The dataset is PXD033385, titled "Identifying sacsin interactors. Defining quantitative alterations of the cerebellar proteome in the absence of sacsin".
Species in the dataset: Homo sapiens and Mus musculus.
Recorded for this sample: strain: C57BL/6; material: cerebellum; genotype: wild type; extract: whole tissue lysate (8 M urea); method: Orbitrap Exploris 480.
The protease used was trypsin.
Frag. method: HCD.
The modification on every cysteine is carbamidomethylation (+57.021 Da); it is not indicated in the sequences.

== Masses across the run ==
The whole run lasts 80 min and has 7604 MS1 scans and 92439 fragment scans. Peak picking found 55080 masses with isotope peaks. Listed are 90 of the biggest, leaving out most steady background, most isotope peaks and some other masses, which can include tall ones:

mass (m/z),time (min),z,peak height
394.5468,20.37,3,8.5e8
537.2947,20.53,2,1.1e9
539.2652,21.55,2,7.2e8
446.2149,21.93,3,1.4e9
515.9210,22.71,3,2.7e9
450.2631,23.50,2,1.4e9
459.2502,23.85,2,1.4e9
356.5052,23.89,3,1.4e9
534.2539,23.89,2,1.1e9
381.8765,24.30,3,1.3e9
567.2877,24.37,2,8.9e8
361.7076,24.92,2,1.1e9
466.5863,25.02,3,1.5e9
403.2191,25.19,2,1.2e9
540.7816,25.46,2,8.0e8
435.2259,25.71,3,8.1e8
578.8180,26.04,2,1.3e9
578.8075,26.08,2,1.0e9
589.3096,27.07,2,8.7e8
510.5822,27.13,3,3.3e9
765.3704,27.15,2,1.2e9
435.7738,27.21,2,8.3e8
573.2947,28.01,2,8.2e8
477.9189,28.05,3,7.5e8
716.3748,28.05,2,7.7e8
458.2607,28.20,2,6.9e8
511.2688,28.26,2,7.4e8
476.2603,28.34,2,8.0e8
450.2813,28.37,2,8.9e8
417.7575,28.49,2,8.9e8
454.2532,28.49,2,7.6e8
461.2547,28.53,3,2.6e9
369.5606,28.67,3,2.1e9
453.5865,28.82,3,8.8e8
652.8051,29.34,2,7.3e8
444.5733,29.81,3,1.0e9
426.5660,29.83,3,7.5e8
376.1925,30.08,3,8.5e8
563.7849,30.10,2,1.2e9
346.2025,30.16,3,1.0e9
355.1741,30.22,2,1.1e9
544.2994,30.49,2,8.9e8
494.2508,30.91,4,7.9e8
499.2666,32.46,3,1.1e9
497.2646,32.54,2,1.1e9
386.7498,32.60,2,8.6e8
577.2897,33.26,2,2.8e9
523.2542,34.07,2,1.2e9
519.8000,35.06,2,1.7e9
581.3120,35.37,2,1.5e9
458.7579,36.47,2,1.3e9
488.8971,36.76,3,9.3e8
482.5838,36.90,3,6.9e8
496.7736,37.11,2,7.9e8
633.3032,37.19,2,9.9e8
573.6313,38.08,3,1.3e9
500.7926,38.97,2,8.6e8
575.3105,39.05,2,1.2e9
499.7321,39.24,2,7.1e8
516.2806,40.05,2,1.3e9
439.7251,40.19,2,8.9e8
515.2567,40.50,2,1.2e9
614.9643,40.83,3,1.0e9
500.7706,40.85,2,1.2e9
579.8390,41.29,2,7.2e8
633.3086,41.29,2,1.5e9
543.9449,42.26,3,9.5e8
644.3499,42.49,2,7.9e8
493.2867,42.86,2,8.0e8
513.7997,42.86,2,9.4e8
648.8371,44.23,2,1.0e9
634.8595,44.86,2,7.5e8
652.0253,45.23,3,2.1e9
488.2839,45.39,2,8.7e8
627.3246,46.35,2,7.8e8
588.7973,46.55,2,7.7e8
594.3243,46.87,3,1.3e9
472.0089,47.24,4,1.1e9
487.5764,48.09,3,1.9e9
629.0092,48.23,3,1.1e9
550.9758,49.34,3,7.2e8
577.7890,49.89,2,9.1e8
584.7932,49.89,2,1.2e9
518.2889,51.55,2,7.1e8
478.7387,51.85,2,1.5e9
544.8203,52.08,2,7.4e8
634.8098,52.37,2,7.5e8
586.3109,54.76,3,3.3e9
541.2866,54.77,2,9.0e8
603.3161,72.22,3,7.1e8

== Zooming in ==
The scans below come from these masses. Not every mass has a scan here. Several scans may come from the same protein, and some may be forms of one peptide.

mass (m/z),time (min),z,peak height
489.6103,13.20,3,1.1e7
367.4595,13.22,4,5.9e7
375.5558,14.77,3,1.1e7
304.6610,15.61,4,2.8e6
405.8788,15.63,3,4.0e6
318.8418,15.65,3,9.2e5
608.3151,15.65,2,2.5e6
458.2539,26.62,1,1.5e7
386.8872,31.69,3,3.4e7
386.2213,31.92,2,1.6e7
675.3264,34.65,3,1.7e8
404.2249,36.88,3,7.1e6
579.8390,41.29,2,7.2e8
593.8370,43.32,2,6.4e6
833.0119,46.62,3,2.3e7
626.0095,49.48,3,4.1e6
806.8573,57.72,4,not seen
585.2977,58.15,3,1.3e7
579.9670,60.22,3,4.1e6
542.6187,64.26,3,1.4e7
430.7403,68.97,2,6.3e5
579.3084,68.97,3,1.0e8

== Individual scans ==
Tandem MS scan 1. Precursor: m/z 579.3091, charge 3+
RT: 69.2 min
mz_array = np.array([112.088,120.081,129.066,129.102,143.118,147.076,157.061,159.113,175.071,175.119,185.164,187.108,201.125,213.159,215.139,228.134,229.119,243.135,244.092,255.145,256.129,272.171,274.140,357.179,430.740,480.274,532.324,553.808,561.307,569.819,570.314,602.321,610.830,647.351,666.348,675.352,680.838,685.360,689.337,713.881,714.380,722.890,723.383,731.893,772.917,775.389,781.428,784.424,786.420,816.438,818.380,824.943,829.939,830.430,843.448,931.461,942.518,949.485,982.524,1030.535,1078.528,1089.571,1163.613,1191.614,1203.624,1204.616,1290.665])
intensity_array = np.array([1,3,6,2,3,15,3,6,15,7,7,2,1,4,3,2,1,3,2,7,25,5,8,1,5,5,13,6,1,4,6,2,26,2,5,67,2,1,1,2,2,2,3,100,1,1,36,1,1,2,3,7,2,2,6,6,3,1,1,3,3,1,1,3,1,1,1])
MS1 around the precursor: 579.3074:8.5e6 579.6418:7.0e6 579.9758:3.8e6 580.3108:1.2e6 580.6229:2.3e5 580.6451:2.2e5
First choice: SSVLENFVGRDFLPR (0.99)
Protein: Dynamin-1 (Dnm1, P39053) (or a close relative)
Fragment ions:
175.119	y1
272.171	y2
532.324	y4
647.351	y5
430.740	y7^2+
480.274	y8^2+
553.808	y9^2+
610.830	y10^2+
675.352	y11^2+
731.893	y12^2+
781.428	y13^2+
824.943	y14^2+
175.071	b2
274.140	b3
1089.571	b10
255.145	y2-17
786.420	y6-17
843.448	y7-17
942.518	y8-17
1203.624	y10-17
602.321	y10-17^2+
666.348	y11-18^2+
722.890	y12-18^2+
723.383	y12-17^2+
772.917	y13-17^2+
816.438	y14-17^2+
157.061	b2-18
256.129	b3-18
147.076	a2
159.113	int. SV-28
185.164	int. VL-28
187.108	int. SV
213.159	int. VL
215.139	int. LE-28
243.135	int. LE
244.092	int. EN
357.179	int. LEN
112.088	imm(R-17)
120.081	imm(F)

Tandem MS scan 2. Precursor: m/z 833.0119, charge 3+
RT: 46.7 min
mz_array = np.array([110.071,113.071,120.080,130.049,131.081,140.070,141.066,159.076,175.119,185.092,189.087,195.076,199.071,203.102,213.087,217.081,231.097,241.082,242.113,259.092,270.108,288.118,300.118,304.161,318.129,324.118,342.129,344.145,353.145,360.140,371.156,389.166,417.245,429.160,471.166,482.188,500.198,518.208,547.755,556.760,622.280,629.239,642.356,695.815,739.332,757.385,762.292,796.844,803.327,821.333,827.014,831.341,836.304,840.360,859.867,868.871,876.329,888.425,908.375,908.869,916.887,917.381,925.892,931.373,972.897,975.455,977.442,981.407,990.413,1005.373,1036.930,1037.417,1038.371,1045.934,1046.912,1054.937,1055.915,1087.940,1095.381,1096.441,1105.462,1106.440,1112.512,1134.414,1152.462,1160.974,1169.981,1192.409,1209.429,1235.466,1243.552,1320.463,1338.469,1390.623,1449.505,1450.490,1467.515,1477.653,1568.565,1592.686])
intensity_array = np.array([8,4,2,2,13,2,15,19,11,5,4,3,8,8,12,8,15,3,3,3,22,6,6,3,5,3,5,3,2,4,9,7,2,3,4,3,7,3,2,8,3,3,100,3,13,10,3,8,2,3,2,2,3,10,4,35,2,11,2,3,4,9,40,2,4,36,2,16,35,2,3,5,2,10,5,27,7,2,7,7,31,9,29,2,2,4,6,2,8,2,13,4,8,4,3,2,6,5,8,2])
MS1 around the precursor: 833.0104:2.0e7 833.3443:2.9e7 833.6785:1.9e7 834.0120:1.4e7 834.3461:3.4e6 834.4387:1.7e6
First choice: ASETEENGSDSFMHSMDPQLER (0.99)
Protein: Dynamin-1 (Dnm1, P39053)
Fragment ions:
175.119	y1
304.161	y2
417.245	y3
642.356	y5
757.385	y6
888.425	y7
975.455	y8
1112.512	y9
556.760	y9^2+
1243.552	y10
622.280	y10^2+
1390.623	y11
695.815	y11^2+
1477.653	y12
739.332	y12^2+
1592.686	y13
796.844	y13^2+
840.360	y14^2+
868.871	y15^2+
925.892	y16^2+
990.413	y17^2+
1054.937	y18^2+
1105.462	y19^2+
1169.981	y20^2+
159.076	b2
288.118	b3
389.166	b4
518.208	b5
547.755	y9-18^2+
859.867	y15-18^2+
916.887	y16-18^2+
917.381	y16-17^2+
981.407	y17-18^2+
1045.934	y18-18^2+
1160.974	y20-18^2+
141.066	b2-18
270.108	b3-18
371.156	b4-18
500.198	b5-18
629.239	b6-18
131.081	a2
827.014	prec-18^3+
185.092	int. DP-28
189.087	int. SE-28
199.071	int. SE-18
203.102	int. ET-28
213.087	int. DP
217.081	int. SE
231.097	int. ET
241.082	int. EE-18
259.092	int. EE
300.118	int. SET-18
318.129	int. SET
342.129	int. ETE-18
360.140	int. ETE
471.166	int. HSMD
110.071	imm(H)
120.080	imm(F)

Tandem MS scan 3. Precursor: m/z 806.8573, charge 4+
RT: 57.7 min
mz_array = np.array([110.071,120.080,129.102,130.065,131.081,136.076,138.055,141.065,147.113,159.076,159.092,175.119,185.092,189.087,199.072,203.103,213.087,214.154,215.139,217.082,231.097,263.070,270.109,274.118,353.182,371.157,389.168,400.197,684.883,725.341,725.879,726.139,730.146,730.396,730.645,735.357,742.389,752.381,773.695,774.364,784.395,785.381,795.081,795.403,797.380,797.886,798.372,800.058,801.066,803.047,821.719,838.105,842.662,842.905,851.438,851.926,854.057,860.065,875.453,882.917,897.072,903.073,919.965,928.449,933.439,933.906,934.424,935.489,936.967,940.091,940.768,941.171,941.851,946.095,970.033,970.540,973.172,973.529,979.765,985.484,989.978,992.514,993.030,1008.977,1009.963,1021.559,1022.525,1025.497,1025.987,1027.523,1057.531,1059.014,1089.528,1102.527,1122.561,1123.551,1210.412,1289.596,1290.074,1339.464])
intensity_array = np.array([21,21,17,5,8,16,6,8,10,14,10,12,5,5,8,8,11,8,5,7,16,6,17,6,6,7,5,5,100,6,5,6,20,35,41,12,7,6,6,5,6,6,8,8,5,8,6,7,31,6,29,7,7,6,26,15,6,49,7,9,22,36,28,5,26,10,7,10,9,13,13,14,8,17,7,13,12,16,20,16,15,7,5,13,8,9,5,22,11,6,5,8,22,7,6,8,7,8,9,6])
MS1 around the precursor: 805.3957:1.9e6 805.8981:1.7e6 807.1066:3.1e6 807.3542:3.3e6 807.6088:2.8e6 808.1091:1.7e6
Relative to scan 2, this peptide measures about 727.39 Da heavier. Recurring here: that scan's b2, b4 and y1. Moved by the same mass, divided by the ion's charge: scan 2's y16^2+ to 1289.596 (y22^2+ here).
First choice: ASETEEN[Deamidated]GSDSFMHSMDPQLERQVETIR (0.90)
Protein: Dynamin-1 (Dnm1, P39053)
Fragment ions:
175.119	y1
684.883	y11^2+
742.389	y12^2+
851.438	y14^2+
919.965	y15^2+
985.484	y16^2+
1059.014	y17^2+
1102.527	y18^2+
735.357	y18^3+
773.695	y19^3+
821.719	y21^3+
1289.596	y22^2+
860.065	y22^3+
903.073	y23^3+
946.095	y24^3+
979.765	y25^3+
159.076	b2
389.168	b4
842.905	y14-17^2+
141.065	b2-18
270.109	b3-18
371.157	b4-18
131.081	a2
110.071	imm(H)
120.080	imm(F)

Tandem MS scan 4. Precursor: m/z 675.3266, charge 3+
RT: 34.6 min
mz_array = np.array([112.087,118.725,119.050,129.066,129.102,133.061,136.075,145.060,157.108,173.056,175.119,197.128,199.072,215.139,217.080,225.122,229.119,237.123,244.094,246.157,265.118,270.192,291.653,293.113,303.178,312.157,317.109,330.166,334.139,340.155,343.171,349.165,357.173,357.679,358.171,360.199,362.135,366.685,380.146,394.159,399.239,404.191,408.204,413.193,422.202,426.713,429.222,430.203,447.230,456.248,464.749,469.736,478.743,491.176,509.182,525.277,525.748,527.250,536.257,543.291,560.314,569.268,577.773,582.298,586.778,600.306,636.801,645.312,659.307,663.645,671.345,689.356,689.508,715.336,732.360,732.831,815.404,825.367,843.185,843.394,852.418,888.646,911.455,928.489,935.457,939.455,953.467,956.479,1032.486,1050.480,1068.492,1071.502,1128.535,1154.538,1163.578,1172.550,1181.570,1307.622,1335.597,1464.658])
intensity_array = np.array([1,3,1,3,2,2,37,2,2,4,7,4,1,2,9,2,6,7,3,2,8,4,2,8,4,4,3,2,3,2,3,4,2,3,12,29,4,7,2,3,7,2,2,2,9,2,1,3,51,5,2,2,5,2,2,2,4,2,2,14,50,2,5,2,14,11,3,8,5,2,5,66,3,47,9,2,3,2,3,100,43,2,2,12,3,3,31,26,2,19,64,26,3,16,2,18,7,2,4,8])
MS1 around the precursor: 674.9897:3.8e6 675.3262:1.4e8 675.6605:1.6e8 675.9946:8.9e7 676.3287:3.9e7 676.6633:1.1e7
First choice: RIEGSGDQIDTYELSGGAR (0.99)
Protein: Dynamin-1 (Dnm1, P39053)
Fragment ions:
175.119	y1
246.157	y2
303.178	y3
360.199	y4
447.230	y5
560.314	y6
689.356	y7
852.418	y8
426.713	y8^2+
953.467	y9
1068.492	y10
1181.570	y11
270.192	b2
399.239	b3
543.291	b5
600.306	b6
715.336	b7
358.171	b7^2+
843.394	b8
422.202	b8^2+
956.479	b9
478.743	b9^2+
1071.502	b10
536.257	b10^2+
1172.550	b11
586.778	b11^2+
1464.658	b13
732.831	b13^2+
157.108	y1-18
343.171	y4-17
429.222	y5-18
430.203	y5-17
671.345	y7-18
935.457	y9-18
1050.480	y10-18
525.748	y10-18^2+
1163.578	y11-18
525.277	b5-18
582.298	b6-18
291.653	b6-18^2+
349.165	b7-18^2+
413.193	b8-18^2+
939.455	b9-17
469.736	b9-18^2+
527.250	b10-18^2+
1154.538	b11-18
577.773	b11-18^2+
659.307	b12-18^2+
815.404	a8
928.489	a9
129.066	int. GA
145.060	int. GS
173.056	int. GD
199.072	int. DT-18
217.080	int. DT
229.119	int. ID
237.123	int. TY-28
244.094	int. DQ
265.118	int. TY
293.113	int. YE
312.157	int. IDT-18
317.109	int. GSGD
330.166	int. IDT
362.135	int. DTY-18
380.146	int. DTY
394.159	int. TYE
112.087	imm(R-17)
136.075	imm(Y)

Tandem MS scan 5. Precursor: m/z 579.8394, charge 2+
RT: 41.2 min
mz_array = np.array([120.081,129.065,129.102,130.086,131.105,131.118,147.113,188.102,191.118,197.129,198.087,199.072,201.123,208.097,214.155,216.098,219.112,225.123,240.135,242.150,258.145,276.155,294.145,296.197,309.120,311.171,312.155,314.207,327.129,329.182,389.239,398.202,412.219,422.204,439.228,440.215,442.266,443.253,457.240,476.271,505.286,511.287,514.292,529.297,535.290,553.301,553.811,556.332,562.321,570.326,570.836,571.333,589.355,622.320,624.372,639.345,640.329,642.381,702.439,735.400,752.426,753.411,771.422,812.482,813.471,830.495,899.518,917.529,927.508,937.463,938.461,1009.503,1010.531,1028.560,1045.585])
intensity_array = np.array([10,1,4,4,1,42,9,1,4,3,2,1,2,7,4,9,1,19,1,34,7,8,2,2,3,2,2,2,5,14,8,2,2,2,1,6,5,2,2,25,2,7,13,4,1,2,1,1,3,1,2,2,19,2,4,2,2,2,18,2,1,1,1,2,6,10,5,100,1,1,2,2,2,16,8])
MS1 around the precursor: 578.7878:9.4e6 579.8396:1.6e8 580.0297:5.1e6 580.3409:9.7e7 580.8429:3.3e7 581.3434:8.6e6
First choice: LQSQLLSLEK (0.50); LQSQLLSIEK (0.50)
These differ only by I and L, which have the same mass.
Protein: Dynamin-1 (Dnm1, P39053) (or a close relative)
Fragment ions, taking the likeliest candidate:
147.113	y1
276.155	y2
389.239	y3
476.271	y4
589.355	y5
702.439	y6
830.495	y7
917.529	y8
1045.585	y9
242.150	b2
329.182	b3
457.240	b4
570.326	b5
129.102	y1-18
130.086	y1-17
258.145	y2-18
812.482	y7-18
813.471	y7-17
899.518	y8-18
1028.560	y9-17
514.292	y9-18^2+
225.123	b2-17
311.171	b3-18
312.155	b3-17
439.228	b4-18
440.215	b4-17
553.301	b5-17
752.426	b7-18
753.411	b7-17
214.155	a2
570.836	prec-18^2+
188.102	int. QS-28
198.087	int. QS-18
201.123	int. LS
216.098	int. QS
296.197	int. LLS-18
314.207	int. LLS
442.266	int. SQLL
443.253	int. LSLE

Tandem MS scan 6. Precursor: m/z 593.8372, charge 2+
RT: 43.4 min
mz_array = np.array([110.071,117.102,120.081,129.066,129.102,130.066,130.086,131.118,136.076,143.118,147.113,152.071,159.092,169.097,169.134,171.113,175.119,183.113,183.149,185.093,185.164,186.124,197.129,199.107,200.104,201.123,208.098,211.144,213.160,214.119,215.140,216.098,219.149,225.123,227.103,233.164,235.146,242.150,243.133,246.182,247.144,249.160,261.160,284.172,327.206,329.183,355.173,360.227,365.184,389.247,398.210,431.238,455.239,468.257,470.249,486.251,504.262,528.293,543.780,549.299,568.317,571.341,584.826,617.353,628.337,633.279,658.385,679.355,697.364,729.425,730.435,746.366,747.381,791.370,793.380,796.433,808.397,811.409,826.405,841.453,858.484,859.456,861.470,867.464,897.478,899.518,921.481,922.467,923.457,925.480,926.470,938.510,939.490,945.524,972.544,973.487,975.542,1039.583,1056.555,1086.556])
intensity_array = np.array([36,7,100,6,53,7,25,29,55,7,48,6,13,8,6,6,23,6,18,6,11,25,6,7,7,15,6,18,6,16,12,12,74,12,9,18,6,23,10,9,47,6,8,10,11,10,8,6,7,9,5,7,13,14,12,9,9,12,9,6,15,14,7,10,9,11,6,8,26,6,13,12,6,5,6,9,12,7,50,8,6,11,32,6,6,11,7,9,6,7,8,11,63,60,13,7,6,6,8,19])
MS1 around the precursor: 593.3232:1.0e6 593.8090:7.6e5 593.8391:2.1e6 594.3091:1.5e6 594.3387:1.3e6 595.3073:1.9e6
First choice: LQSQLLS[Formyl]IEK (0.65); LQSQLLS[Formyl]LEK (0.25)
These differ only by I and L, which have the same mass.
Protein: Dynamin-1 (Dnm1, P39053) (or a close relative)
Fragment ions, taking the likeliest candidate:
147.113	y1
504.262	y4
617.353	y5
730.435	y6
858.484	y7
945.524	y8
242.150	b2
329.183	b3
129.102	y1-18
130.086	y1-17
486.251	y4-18
1056.555	y9-17
528.293	y9-18^2+
225.123	b2-17
584.826	prec-18^2+

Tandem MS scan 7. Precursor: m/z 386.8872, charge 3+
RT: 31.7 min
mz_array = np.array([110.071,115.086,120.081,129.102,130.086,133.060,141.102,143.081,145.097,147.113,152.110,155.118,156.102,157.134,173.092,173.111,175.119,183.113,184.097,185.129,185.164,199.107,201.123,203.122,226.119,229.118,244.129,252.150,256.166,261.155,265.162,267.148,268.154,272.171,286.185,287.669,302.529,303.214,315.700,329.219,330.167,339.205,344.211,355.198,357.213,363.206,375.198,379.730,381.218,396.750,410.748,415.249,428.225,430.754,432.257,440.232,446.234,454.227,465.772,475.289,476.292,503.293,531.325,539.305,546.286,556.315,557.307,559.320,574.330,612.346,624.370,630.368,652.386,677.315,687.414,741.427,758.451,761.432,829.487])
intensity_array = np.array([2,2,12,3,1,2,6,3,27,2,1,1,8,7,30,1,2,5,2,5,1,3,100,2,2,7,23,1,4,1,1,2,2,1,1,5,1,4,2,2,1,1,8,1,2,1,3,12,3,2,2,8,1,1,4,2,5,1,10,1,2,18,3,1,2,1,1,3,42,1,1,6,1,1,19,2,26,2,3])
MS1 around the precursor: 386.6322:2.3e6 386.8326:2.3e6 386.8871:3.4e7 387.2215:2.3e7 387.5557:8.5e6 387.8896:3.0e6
First choice: DITAALAAERK (0.99)
Protein: Dynamin-1 (Dnm1, P39053)
Fragment ions:
147.113	y1
303.214	y2
152.110	y2^2+
432.257	y3
503.293	y4
252.150	y4^2+
574.330	y5
287.669	y5^2+
687.414	y6
344.211	y6^2+
758.451	y7
379.730	y7^2+
829.487	y8
415.249	y8^2+
465.772	y9^2+
229.118	b2
330.167	b3
129.102	y1-18
130.086	y1-17
286.185	y2-17
556.315	y5-18
557.307	y5-17
741.427	y7-17
454.227	b5-18
201.123	a2
115.086	int. AA-28
143.081	int. AA
145.097	int. TA-28
157.134	int. AL-28
173.092	int. TA
185.129	int. AL
226.119	int. TAA-18
244.129	int. TAA
256.166	int. AAL
357.213	int. ITAA
428.225	int. AAER

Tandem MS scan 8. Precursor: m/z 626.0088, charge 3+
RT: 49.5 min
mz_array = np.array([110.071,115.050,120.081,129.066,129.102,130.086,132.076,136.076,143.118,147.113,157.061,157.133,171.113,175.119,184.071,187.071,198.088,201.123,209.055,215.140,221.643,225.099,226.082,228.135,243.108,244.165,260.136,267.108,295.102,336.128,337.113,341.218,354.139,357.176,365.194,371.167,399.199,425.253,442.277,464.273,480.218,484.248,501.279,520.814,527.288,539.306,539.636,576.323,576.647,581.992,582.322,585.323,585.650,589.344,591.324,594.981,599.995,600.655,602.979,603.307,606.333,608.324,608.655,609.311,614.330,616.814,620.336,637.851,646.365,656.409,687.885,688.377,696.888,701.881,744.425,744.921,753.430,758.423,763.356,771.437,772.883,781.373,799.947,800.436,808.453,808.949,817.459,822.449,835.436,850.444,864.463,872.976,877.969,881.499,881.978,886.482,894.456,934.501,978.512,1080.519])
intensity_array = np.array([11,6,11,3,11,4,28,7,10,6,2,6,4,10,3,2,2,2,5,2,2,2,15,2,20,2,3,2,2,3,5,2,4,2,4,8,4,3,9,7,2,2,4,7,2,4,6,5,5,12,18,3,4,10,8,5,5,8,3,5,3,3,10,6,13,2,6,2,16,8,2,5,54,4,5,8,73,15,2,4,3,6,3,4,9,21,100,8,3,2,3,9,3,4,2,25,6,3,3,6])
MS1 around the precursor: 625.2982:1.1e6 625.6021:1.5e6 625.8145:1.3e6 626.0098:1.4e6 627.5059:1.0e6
First choice: NQQLTNHIRDTLPGLR (0.99)
Protein: Dynamin-1 (Dnm1, P39053)
Fragment ions:
175.119	y1
442.277	y4
221.643	y4^2+
656.409	y6
771.437	y7
464.273	y8^2+
520.814	y9^2+
589.344	y10^2+
646.365	y11^2+
696.888	y12^2+
753.430	y13^2+
817.459	y14^2+
243.108	b2
371.167	b3
484.248	b4
425.253	y4-17
637.851	y11-17^2+
687.885	y12-18^2+
688.377	y12-17^2+
744.425	y13-18^2+
744.921	y13-17^2+
808.453	y14-18^2+
808.949	y14-17^2+
872.976	y15-17^2+
225.099	b2-18
226.082	b2-17
354.139	b3-17
620.336	prec-17^3+
143.118	int. GL-28
171.113	int. GL
215.140	int. LT
365.194	int. NHI
110.071	imm(H)

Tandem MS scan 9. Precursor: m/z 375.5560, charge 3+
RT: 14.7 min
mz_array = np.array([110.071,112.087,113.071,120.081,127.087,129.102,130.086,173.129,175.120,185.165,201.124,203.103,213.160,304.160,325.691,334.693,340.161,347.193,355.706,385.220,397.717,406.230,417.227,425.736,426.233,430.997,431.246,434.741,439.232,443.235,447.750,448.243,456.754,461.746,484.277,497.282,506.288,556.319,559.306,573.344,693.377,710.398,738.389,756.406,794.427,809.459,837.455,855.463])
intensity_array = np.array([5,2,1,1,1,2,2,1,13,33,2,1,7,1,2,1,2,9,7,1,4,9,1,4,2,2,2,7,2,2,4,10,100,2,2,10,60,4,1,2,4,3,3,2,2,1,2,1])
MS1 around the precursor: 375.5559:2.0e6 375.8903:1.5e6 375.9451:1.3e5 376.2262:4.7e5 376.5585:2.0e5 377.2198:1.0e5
First choice: IVTTHIRER (0.99)
Protein: Dynamin-1 (Dnm1, P39053)
Fragment ions:
175.120	y1
304.160	y2
573.344	y4
710.398	y5
355.706	y5^2+
406.230	y6^2+
456.754	y7^2+
506.288	y8^2+
213.160	b2
443.235	y3-17
556.319	y4-17
693.377	y5-17
347.193	y5-17^2+
794.427	y6-17
397.717	y6-17^2+
447.750	y7-18^2+
448.243	y7-17^2+
497.282	y8-18^2+
185.165	a2
173.129	int. VT-28
201.124	int. VT
203.103	int. TT
340.161	int. TTH
439.232	int. VTTH
110.071	imm(H)
112.087	imm(R-17)

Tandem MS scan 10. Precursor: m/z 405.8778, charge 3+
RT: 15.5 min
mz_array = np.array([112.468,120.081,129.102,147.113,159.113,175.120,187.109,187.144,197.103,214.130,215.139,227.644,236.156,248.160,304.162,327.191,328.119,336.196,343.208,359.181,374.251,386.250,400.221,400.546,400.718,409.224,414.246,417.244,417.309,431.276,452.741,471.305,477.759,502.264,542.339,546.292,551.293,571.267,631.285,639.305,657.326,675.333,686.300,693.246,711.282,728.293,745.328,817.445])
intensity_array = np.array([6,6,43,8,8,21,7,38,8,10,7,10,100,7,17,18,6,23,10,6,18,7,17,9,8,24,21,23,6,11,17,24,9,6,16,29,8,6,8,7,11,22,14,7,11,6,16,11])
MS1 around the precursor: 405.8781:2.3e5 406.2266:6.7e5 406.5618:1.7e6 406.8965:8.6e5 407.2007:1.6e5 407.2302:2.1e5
First choice: NFRPDDPARK (0.95)
Protein: Dynamin-1 (Dnm1, P39053)
Fragment ions:
147.113	y1
374.251	y3
471.305	y4
236.156	y4^2+
477.759	y8^2+
551.293	y9^2+
745.328	b6
129.102	y1-18
227.644	y4-17^2+
120.081	imm(F)

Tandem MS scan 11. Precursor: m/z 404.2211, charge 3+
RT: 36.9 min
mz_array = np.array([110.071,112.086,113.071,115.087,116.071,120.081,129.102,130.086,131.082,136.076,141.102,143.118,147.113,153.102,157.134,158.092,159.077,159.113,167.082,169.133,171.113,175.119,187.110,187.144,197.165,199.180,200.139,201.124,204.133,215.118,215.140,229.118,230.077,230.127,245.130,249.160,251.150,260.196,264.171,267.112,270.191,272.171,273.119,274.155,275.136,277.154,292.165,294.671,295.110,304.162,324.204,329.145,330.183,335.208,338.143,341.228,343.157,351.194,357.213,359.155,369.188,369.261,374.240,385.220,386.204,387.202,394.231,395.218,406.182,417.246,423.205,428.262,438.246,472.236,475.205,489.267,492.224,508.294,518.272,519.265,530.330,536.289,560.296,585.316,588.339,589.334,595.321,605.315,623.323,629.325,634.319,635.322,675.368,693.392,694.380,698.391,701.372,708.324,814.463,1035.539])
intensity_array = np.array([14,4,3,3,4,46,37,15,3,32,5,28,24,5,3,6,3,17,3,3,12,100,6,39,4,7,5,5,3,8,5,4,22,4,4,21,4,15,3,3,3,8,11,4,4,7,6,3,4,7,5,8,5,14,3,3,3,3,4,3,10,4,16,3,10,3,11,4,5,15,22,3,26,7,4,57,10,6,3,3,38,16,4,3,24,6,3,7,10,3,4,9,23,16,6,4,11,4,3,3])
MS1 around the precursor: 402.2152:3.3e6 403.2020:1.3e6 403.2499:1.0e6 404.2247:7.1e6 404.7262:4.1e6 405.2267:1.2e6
First choice: KYMLSVDNLK (0.99)
Protein: Dynamin-1 (Dnm1, P39053)
Fragment ions:
147.113	y1
260.196	y2
374.240	y3
489.267	y4
588.339	y5
294.671	y5^2+
675.368	y6
292.165	b2
423.205	b3
536.289	b4
623.323	b5
129.102	y1-18
130.086	y1-17
357.213	y3-17
472.236	y4-17
274.155	b2-18
275.136	b2-17
406.182	b3-17
519.265	b4-17
605.315	b5-18
264.171	a2
508.294	a4
329.145	int. VDN
136.076	imm(Y)

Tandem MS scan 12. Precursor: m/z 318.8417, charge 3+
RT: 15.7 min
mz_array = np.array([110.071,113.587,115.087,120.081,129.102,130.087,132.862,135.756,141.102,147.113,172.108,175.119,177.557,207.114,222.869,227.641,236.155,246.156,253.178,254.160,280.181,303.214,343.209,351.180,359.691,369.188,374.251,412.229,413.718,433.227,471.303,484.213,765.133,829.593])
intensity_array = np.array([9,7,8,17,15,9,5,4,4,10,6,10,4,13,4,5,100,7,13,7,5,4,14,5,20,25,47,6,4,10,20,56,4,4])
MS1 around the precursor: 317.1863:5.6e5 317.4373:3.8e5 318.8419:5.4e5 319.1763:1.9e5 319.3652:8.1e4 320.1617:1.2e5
Relative to scan 10, the neutral mass is about 261.11 Da lighter. The two peak together, so the shorter may have broken off the longer in the ion source. Recurring here: that scan's y1, y3, y4 and y4^2+. Moved by the same mass: that scan's b6 to 484.213 (b4 here).
First choice: RPDDPARK (0.99)
Protein: Dynamin-1 (Dnm1, P39053)
Fragment ions:
147.113	y1
303.214	y2
374.251	y3
471.303	y4
236.155	y4^2+
351.180	y6^2+
254.160	b2
369.188	b3
484.213	b4
129.102	y1-18
130.087	y1-17
227.641	y4-17^2+

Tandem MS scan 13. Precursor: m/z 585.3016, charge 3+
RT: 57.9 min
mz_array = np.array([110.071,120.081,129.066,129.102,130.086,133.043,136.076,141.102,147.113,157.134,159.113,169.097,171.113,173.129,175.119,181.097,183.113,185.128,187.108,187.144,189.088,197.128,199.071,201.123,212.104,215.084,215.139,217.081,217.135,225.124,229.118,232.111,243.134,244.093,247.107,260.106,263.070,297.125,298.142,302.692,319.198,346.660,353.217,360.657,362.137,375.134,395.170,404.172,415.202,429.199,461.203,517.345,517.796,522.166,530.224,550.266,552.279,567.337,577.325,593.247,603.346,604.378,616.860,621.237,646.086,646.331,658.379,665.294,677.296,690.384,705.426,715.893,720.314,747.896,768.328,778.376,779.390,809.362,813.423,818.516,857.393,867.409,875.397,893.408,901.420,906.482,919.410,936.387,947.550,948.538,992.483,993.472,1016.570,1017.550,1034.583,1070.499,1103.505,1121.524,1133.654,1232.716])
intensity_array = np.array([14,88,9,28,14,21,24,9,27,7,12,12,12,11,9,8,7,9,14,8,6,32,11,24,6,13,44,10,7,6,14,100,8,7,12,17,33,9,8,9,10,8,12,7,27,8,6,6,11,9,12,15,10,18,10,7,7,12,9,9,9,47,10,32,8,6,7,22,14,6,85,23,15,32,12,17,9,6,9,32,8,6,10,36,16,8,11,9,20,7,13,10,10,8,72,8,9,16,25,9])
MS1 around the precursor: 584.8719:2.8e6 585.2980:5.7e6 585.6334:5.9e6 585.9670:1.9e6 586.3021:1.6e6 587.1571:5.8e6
First choice: CVDM[Oxidation]VVSELTSTIRK (0.90)
Protein: a variant or close relative of Dynamin-1 (Dnm1, P39053)
Fragment ions:
147.113	y1
517.345	y4
604.378	y5
302.692	y5^2+
705.426	y6
353.217	y6^2+
818.516	y7
947.550	y8
1034.583	y9
517.796	y9^2+
1133.654	y10
567.337	y10^2+
1232.716	y11
616.860	y11^2+
690.384	y12^2+
747.896	y13^2+
260.106	b2
375.134	b3
522.166	b4
621.237	b5
720.314	b6
936.387	b8
129.102	y1-18
130.086	y1-17
1016.570	y9-18
1017.550	y9-17
658.379	y12-64^2+
715.893	y13-64^2+
133.043	a1
232.111	a2
159.113	int. VS-28
169.097	int. VS-18
187.108	int. VS
187.144	int. LT-28
189.088	int. TS
197.128	int. LT-18
199.071	int. SE-18
215.139	int. LT
217.081	int. SE
225.124	int. EL-18
243.134	int. EL
263.070	int. DM[Oxidation]
362.137	int. VDM[Oxidation]

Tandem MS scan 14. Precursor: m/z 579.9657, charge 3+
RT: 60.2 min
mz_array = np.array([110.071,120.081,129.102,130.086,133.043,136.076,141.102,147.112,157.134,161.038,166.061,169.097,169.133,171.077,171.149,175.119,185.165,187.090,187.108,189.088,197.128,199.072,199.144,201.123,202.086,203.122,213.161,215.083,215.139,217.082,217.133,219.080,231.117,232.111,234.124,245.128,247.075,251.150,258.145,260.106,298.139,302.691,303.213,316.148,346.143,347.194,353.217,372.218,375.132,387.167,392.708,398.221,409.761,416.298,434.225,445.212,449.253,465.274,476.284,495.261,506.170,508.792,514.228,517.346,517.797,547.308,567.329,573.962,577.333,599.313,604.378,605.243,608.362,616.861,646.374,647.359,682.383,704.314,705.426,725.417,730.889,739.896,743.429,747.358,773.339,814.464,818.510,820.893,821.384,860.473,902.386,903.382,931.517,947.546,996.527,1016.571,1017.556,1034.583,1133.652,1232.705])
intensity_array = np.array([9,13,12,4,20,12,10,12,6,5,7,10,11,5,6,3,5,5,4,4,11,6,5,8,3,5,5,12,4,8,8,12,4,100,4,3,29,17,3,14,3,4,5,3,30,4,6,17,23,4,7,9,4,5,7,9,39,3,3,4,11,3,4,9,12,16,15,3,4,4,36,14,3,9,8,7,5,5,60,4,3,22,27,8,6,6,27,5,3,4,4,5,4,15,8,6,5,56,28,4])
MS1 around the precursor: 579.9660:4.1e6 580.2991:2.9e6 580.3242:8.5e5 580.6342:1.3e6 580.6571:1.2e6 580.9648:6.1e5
Compared with scan 13, the neutral mass is about 16.01 Da lighter. Shared peaks include scan 13's y7, y8, y9, y9^2+, y10, y10^2+, y11 and y11^2+. Shifted by that mass, divided by the ion's charge: that scan's b4 to 506.170, b5 to 605.243, b6 to 704.314, y12^2+ to 682.383, y13^2+ to 739.896.
First choice: CVDMVVSELTSTIRK (0.99)
Protein: a variant or close relative of Dynamin-1 (Dnm1, P39053)
Fragment ions:
147.112	y1
303.213	y2
416.298	y3
517.346	y4
604.378	y5
302.691	y5^2+
705.426	y6
353.217	y6^2+
818.510	y7
409.761	y7^2+
947.546	y8
1034.583	y9
517.797	y9^2+
1133.652	y10
567.329	y10^2+
1232.705	y11
616.861	y11^2+
682.383	y12^2+
739.896	y13^2+
260.106	b2
375.132	b3
506.170	b4
605.243	b5
704.314	b6
129.102	y1-18
130.086	y1-17
465.274	y8-18^2+
1016.571	y9-18
1017.556	y9-17
508.792	y9-18^2+
730.889	y13-18^2+
773.339	b7-18
133.043	a1
232.111	a2
573.962	prec-18^3+
169.097	int. VS-18
171.077	int. TS-18
171.149	int. VV-28
187.108	int. VS
189.088	int. TS
197.128	int. LT-18
199.072	int. SE-18
199.144	int. VV
203.122	int. MV-28
215.139	int. LT
217.082	int. SE
219.080	int. DM-28
231.117	int. MV
247.075	int. DM
298.139	int. VSE-18
316.148	int. VSE
346.143	int. VDM
445.212	int. VDMV

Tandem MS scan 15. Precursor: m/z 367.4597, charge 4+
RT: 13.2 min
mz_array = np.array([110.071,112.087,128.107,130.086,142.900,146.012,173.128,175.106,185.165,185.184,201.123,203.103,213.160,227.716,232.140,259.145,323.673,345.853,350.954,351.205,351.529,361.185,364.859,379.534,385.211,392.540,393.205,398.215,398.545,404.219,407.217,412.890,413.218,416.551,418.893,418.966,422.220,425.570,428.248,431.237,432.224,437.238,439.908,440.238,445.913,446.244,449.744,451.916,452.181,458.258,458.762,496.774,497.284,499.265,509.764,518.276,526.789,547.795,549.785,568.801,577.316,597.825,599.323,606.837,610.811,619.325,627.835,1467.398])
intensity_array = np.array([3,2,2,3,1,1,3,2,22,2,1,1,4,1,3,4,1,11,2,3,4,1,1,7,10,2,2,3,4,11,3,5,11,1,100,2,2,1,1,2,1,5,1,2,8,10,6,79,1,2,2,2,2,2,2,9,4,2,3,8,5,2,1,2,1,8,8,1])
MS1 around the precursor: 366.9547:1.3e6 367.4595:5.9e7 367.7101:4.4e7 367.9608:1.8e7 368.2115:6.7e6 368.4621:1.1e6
Against scan 9, the neutral mass is about 342.16 Da heavier. The peaks in common include that scan's b2. Moved by the same mass, divided by the ion's charge: scan 9's y5^2+ to 526.789 (y8^2+ here), y6^2+ to 577.316 (y9^2+ here), y7^2+ to 627.835 (y10^2+ here).
First choice: IVTTHIREREGR (0.99)
Protein: Dynamin-1 (Dnm1, P39053)
Fragment ions:
232.140	y2
361.185	y3
259.145	y4^2+
458.258	y7^2+
526.789	y8^2+
351.529	y8^3+
577.316	y9^2+
385.211	y9^3+
627.835	y10^2+
418.893	y10^3+
451.916	y11^3+
213.160	b2
393.205	y6-17^2+
449.744	y7-17^2+
518.276	y8-17^2+
568.801	y9-17^2+
619.325	y10-17^2+
185.165	a2
173.128	int. VT-28
175.106	int. TT-28
201.123	int. VT
203.103	int. TT
110.071	imm(H)
112.087	imm(R-17)
458.762	y7^2+ M+1

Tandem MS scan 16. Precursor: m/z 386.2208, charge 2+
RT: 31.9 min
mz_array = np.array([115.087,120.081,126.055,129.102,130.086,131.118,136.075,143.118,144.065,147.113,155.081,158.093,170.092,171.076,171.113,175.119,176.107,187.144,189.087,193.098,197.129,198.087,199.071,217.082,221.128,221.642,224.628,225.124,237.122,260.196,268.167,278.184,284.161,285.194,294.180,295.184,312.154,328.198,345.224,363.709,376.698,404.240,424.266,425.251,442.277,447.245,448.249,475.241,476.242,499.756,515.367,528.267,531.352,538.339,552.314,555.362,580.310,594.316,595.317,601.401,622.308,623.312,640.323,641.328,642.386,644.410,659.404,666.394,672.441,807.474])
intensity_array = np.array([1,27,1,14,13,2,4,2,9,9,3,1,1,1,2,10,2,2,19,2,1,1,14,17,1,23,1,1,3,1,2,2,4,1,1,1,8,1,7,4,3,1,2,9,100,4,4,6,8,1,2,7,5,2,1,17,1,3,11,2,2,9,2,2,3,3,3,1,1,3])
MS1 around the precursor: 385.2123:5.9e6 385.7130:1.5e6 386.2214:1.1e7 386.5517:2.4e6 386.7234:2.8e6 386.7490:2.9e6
Compared with scan 8, this peptide measures about 1104.58 Da lighter. The peaks in common include that scan's y1, y4 and y4^2+.
First choice: DTLPGLR (0.90)
Protein: Dynamin-1 (Dnm1, P39053)
Fragment ions:
175.119	y1
345.224	y3
442.277	y4
221.642	y4^2+
555.362	y5
278.184	y5^2+
217.082	b2
158.093	y1-17
328.198	y3-17
424.266	y4-18
425.251	y4-17
538.339	y5-17
199.071	b2-18
312.154	b3-18
189.087	a2
143.118	int. GL-28
155.081	int. PG
171.113	int. GL
268.167	int. LPG

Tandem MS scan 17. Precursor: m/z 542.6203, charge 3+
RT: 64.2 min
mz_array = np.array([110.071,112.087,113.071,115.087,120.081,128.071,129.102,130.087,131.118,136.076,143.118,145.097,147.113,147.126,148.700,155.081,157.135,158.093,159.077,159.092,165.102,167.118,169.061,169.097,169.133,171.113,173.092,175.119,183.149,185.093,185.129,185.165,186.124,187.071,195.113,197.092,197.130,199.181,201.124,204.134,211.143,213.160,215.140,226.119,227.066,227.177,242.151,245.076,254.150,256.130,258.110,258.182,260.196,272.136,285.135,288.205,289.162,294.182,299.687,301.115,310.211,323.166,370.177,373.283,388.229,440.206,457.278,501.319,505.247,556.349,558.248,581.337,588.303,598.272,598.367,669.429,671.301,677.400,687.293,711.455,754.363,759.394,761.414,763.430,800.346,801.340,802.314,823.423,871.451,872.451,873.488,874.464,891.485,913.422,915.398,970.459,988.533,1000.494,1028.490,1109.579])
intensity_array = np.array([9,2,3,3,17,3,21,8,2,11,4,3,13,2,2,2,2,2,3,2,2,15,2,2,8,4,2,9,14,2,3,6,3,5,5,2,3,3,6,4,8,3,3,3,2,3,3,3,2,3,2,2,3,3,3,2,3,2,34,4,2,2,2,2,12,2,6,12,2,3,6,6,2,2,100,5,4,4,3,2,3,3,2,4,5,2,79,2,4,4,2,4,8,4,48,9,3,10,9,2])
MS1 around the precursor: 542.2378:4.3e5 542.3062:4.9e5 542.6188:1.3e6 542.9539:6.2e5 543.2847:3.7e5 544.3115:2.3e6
First choice: [Acetyl]-GNRGMEDLIPLVNR (0.99)
Protein: Dynamin-1 (Dnm1, P39053)
Fragment ions:
175.119	y1
289.162	y2
388.229	y3
501.319	y4
598.367	y5
299.687	y5^2+
711.455	y6
370.177	b3
558.248	b5
687.293	b6
802.314	b7
915.398	b8
1028.490	b9
158.093	y1-17
272.136	y2-17
581.337	y5-17
1000.494	a9
183.149	int. IP-28
185.165	int. LV-28
199.181	int. LI-28
211.143	int. IP
213.160	int. LV
227.066	int. ED-18
227.177	int. LI
245.076	int. ED
310.211	int. PLV
112.087	imm(R-17)

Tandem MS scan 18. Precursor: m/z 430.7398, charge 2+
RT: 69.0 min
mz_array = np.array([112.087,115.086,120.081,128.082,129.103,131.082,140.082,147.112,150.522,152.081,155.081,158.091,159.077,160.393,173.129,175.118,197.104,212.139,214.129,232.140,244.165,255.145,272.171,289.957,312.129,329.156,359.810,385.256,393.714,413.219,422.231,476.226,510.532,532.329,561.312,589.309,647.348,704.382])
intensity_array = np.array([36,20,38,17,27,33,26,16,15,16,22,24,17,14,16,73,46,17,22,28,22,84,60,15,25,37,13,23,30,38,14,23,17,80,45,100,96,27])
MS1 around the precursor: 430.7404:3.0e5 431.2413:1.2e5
Against scan 1, the neutral mass is about 875.44 Da lighter. The two peak together, so the shorter may have broken off the longer in the ion source. The peaks in common include scan 1's y1, y2, y4 and y5. Shifted by that mass: that scan's b10 to 214.129 (b2 here).
First choice: GRDFLPR (0.98)
Protein: Dynamin-1 (Dnm1, P39053) (or a close relative)
Fragment ions:
175.118	y1
272.171	y2
385.256	y3
532.329	y4
647.348	y5
214.129	b2
329.156	b3
476.226	b4
589.309	b5
158.091	y1-17
255.145	y2-17
393.714	y6-17^2+
197.104	b2-17
312.129	b3-17
561.312	a5
422.231	prec-17^2+
112.087	imm(R-17)
120.081	imm(F)

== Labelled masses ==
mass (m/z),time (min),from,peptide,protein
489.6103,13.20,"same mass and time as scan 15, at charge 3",IVTTHIREREGR,Dnm1
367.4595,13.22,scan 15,IVTTHIREREGR,Dnm1
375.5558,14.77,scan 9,IVTTHIRER,Dnm1
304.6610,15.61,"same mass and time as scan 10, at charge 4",NFRPDDPARK,Dnm1
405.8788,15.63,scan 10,NFRPDDPARK,Dnm1
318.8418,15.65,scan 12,RPDDPARK,Dnm1
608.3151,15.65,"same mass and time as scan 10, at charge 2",NFRPDDPARK,Dnm1
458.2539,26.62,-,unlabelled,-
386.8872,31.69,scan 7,DITAALAAERK,Dnm1
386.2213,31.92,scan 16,DTLPGLR,Dnm1
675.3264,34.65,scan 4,RIEGSGDQIDTYELSGGAR,Dnm1
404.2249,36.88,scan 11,KYMLSVDNLK,Dnm1
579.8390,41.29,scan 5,LQSQLLSLEK (I or L uncertain),Dnm1 (or a close relative)
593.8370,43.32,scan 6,LQSQLLS[Formyl]IEK (I or L uncertain),Dnm1 (or a close relative)
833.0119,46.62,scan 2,ASETEENGSDSFMHSMDPQLER,Dnm1
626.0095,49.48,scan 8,NQQLTNHIRDTLPGLR,Dnm1
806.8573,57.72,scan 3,ASETEEN[Deamidated]GSDSFMHSMDPQLERQVETIR,Dnm1
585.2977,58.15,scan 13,CVDM[Oxidation]VVSELTSTIRK,a variant or close relative of Dnm1
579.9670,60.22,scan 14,CVDMVVSELTSTIRK,a variant or close relative of Dnm1
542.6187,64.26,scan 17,[Acetyl]-GNRGMEDLIPLVNR,Dnm1
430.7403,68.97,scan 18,GRDFLPR,Dnm1 (or a close relative)
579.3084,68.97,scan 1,SSVLENFVGRDFLPR,Dnm1 (or a close relative)

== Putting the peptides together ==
- Scans 1, 2, 3, 4, 5, 6, 7, 8, 9, 10, 11, 12, 13, 14, 15, 16, 17 and 18: 17 peptides of Dynamin-1 (Dnm1, P39053) or of its close relatives.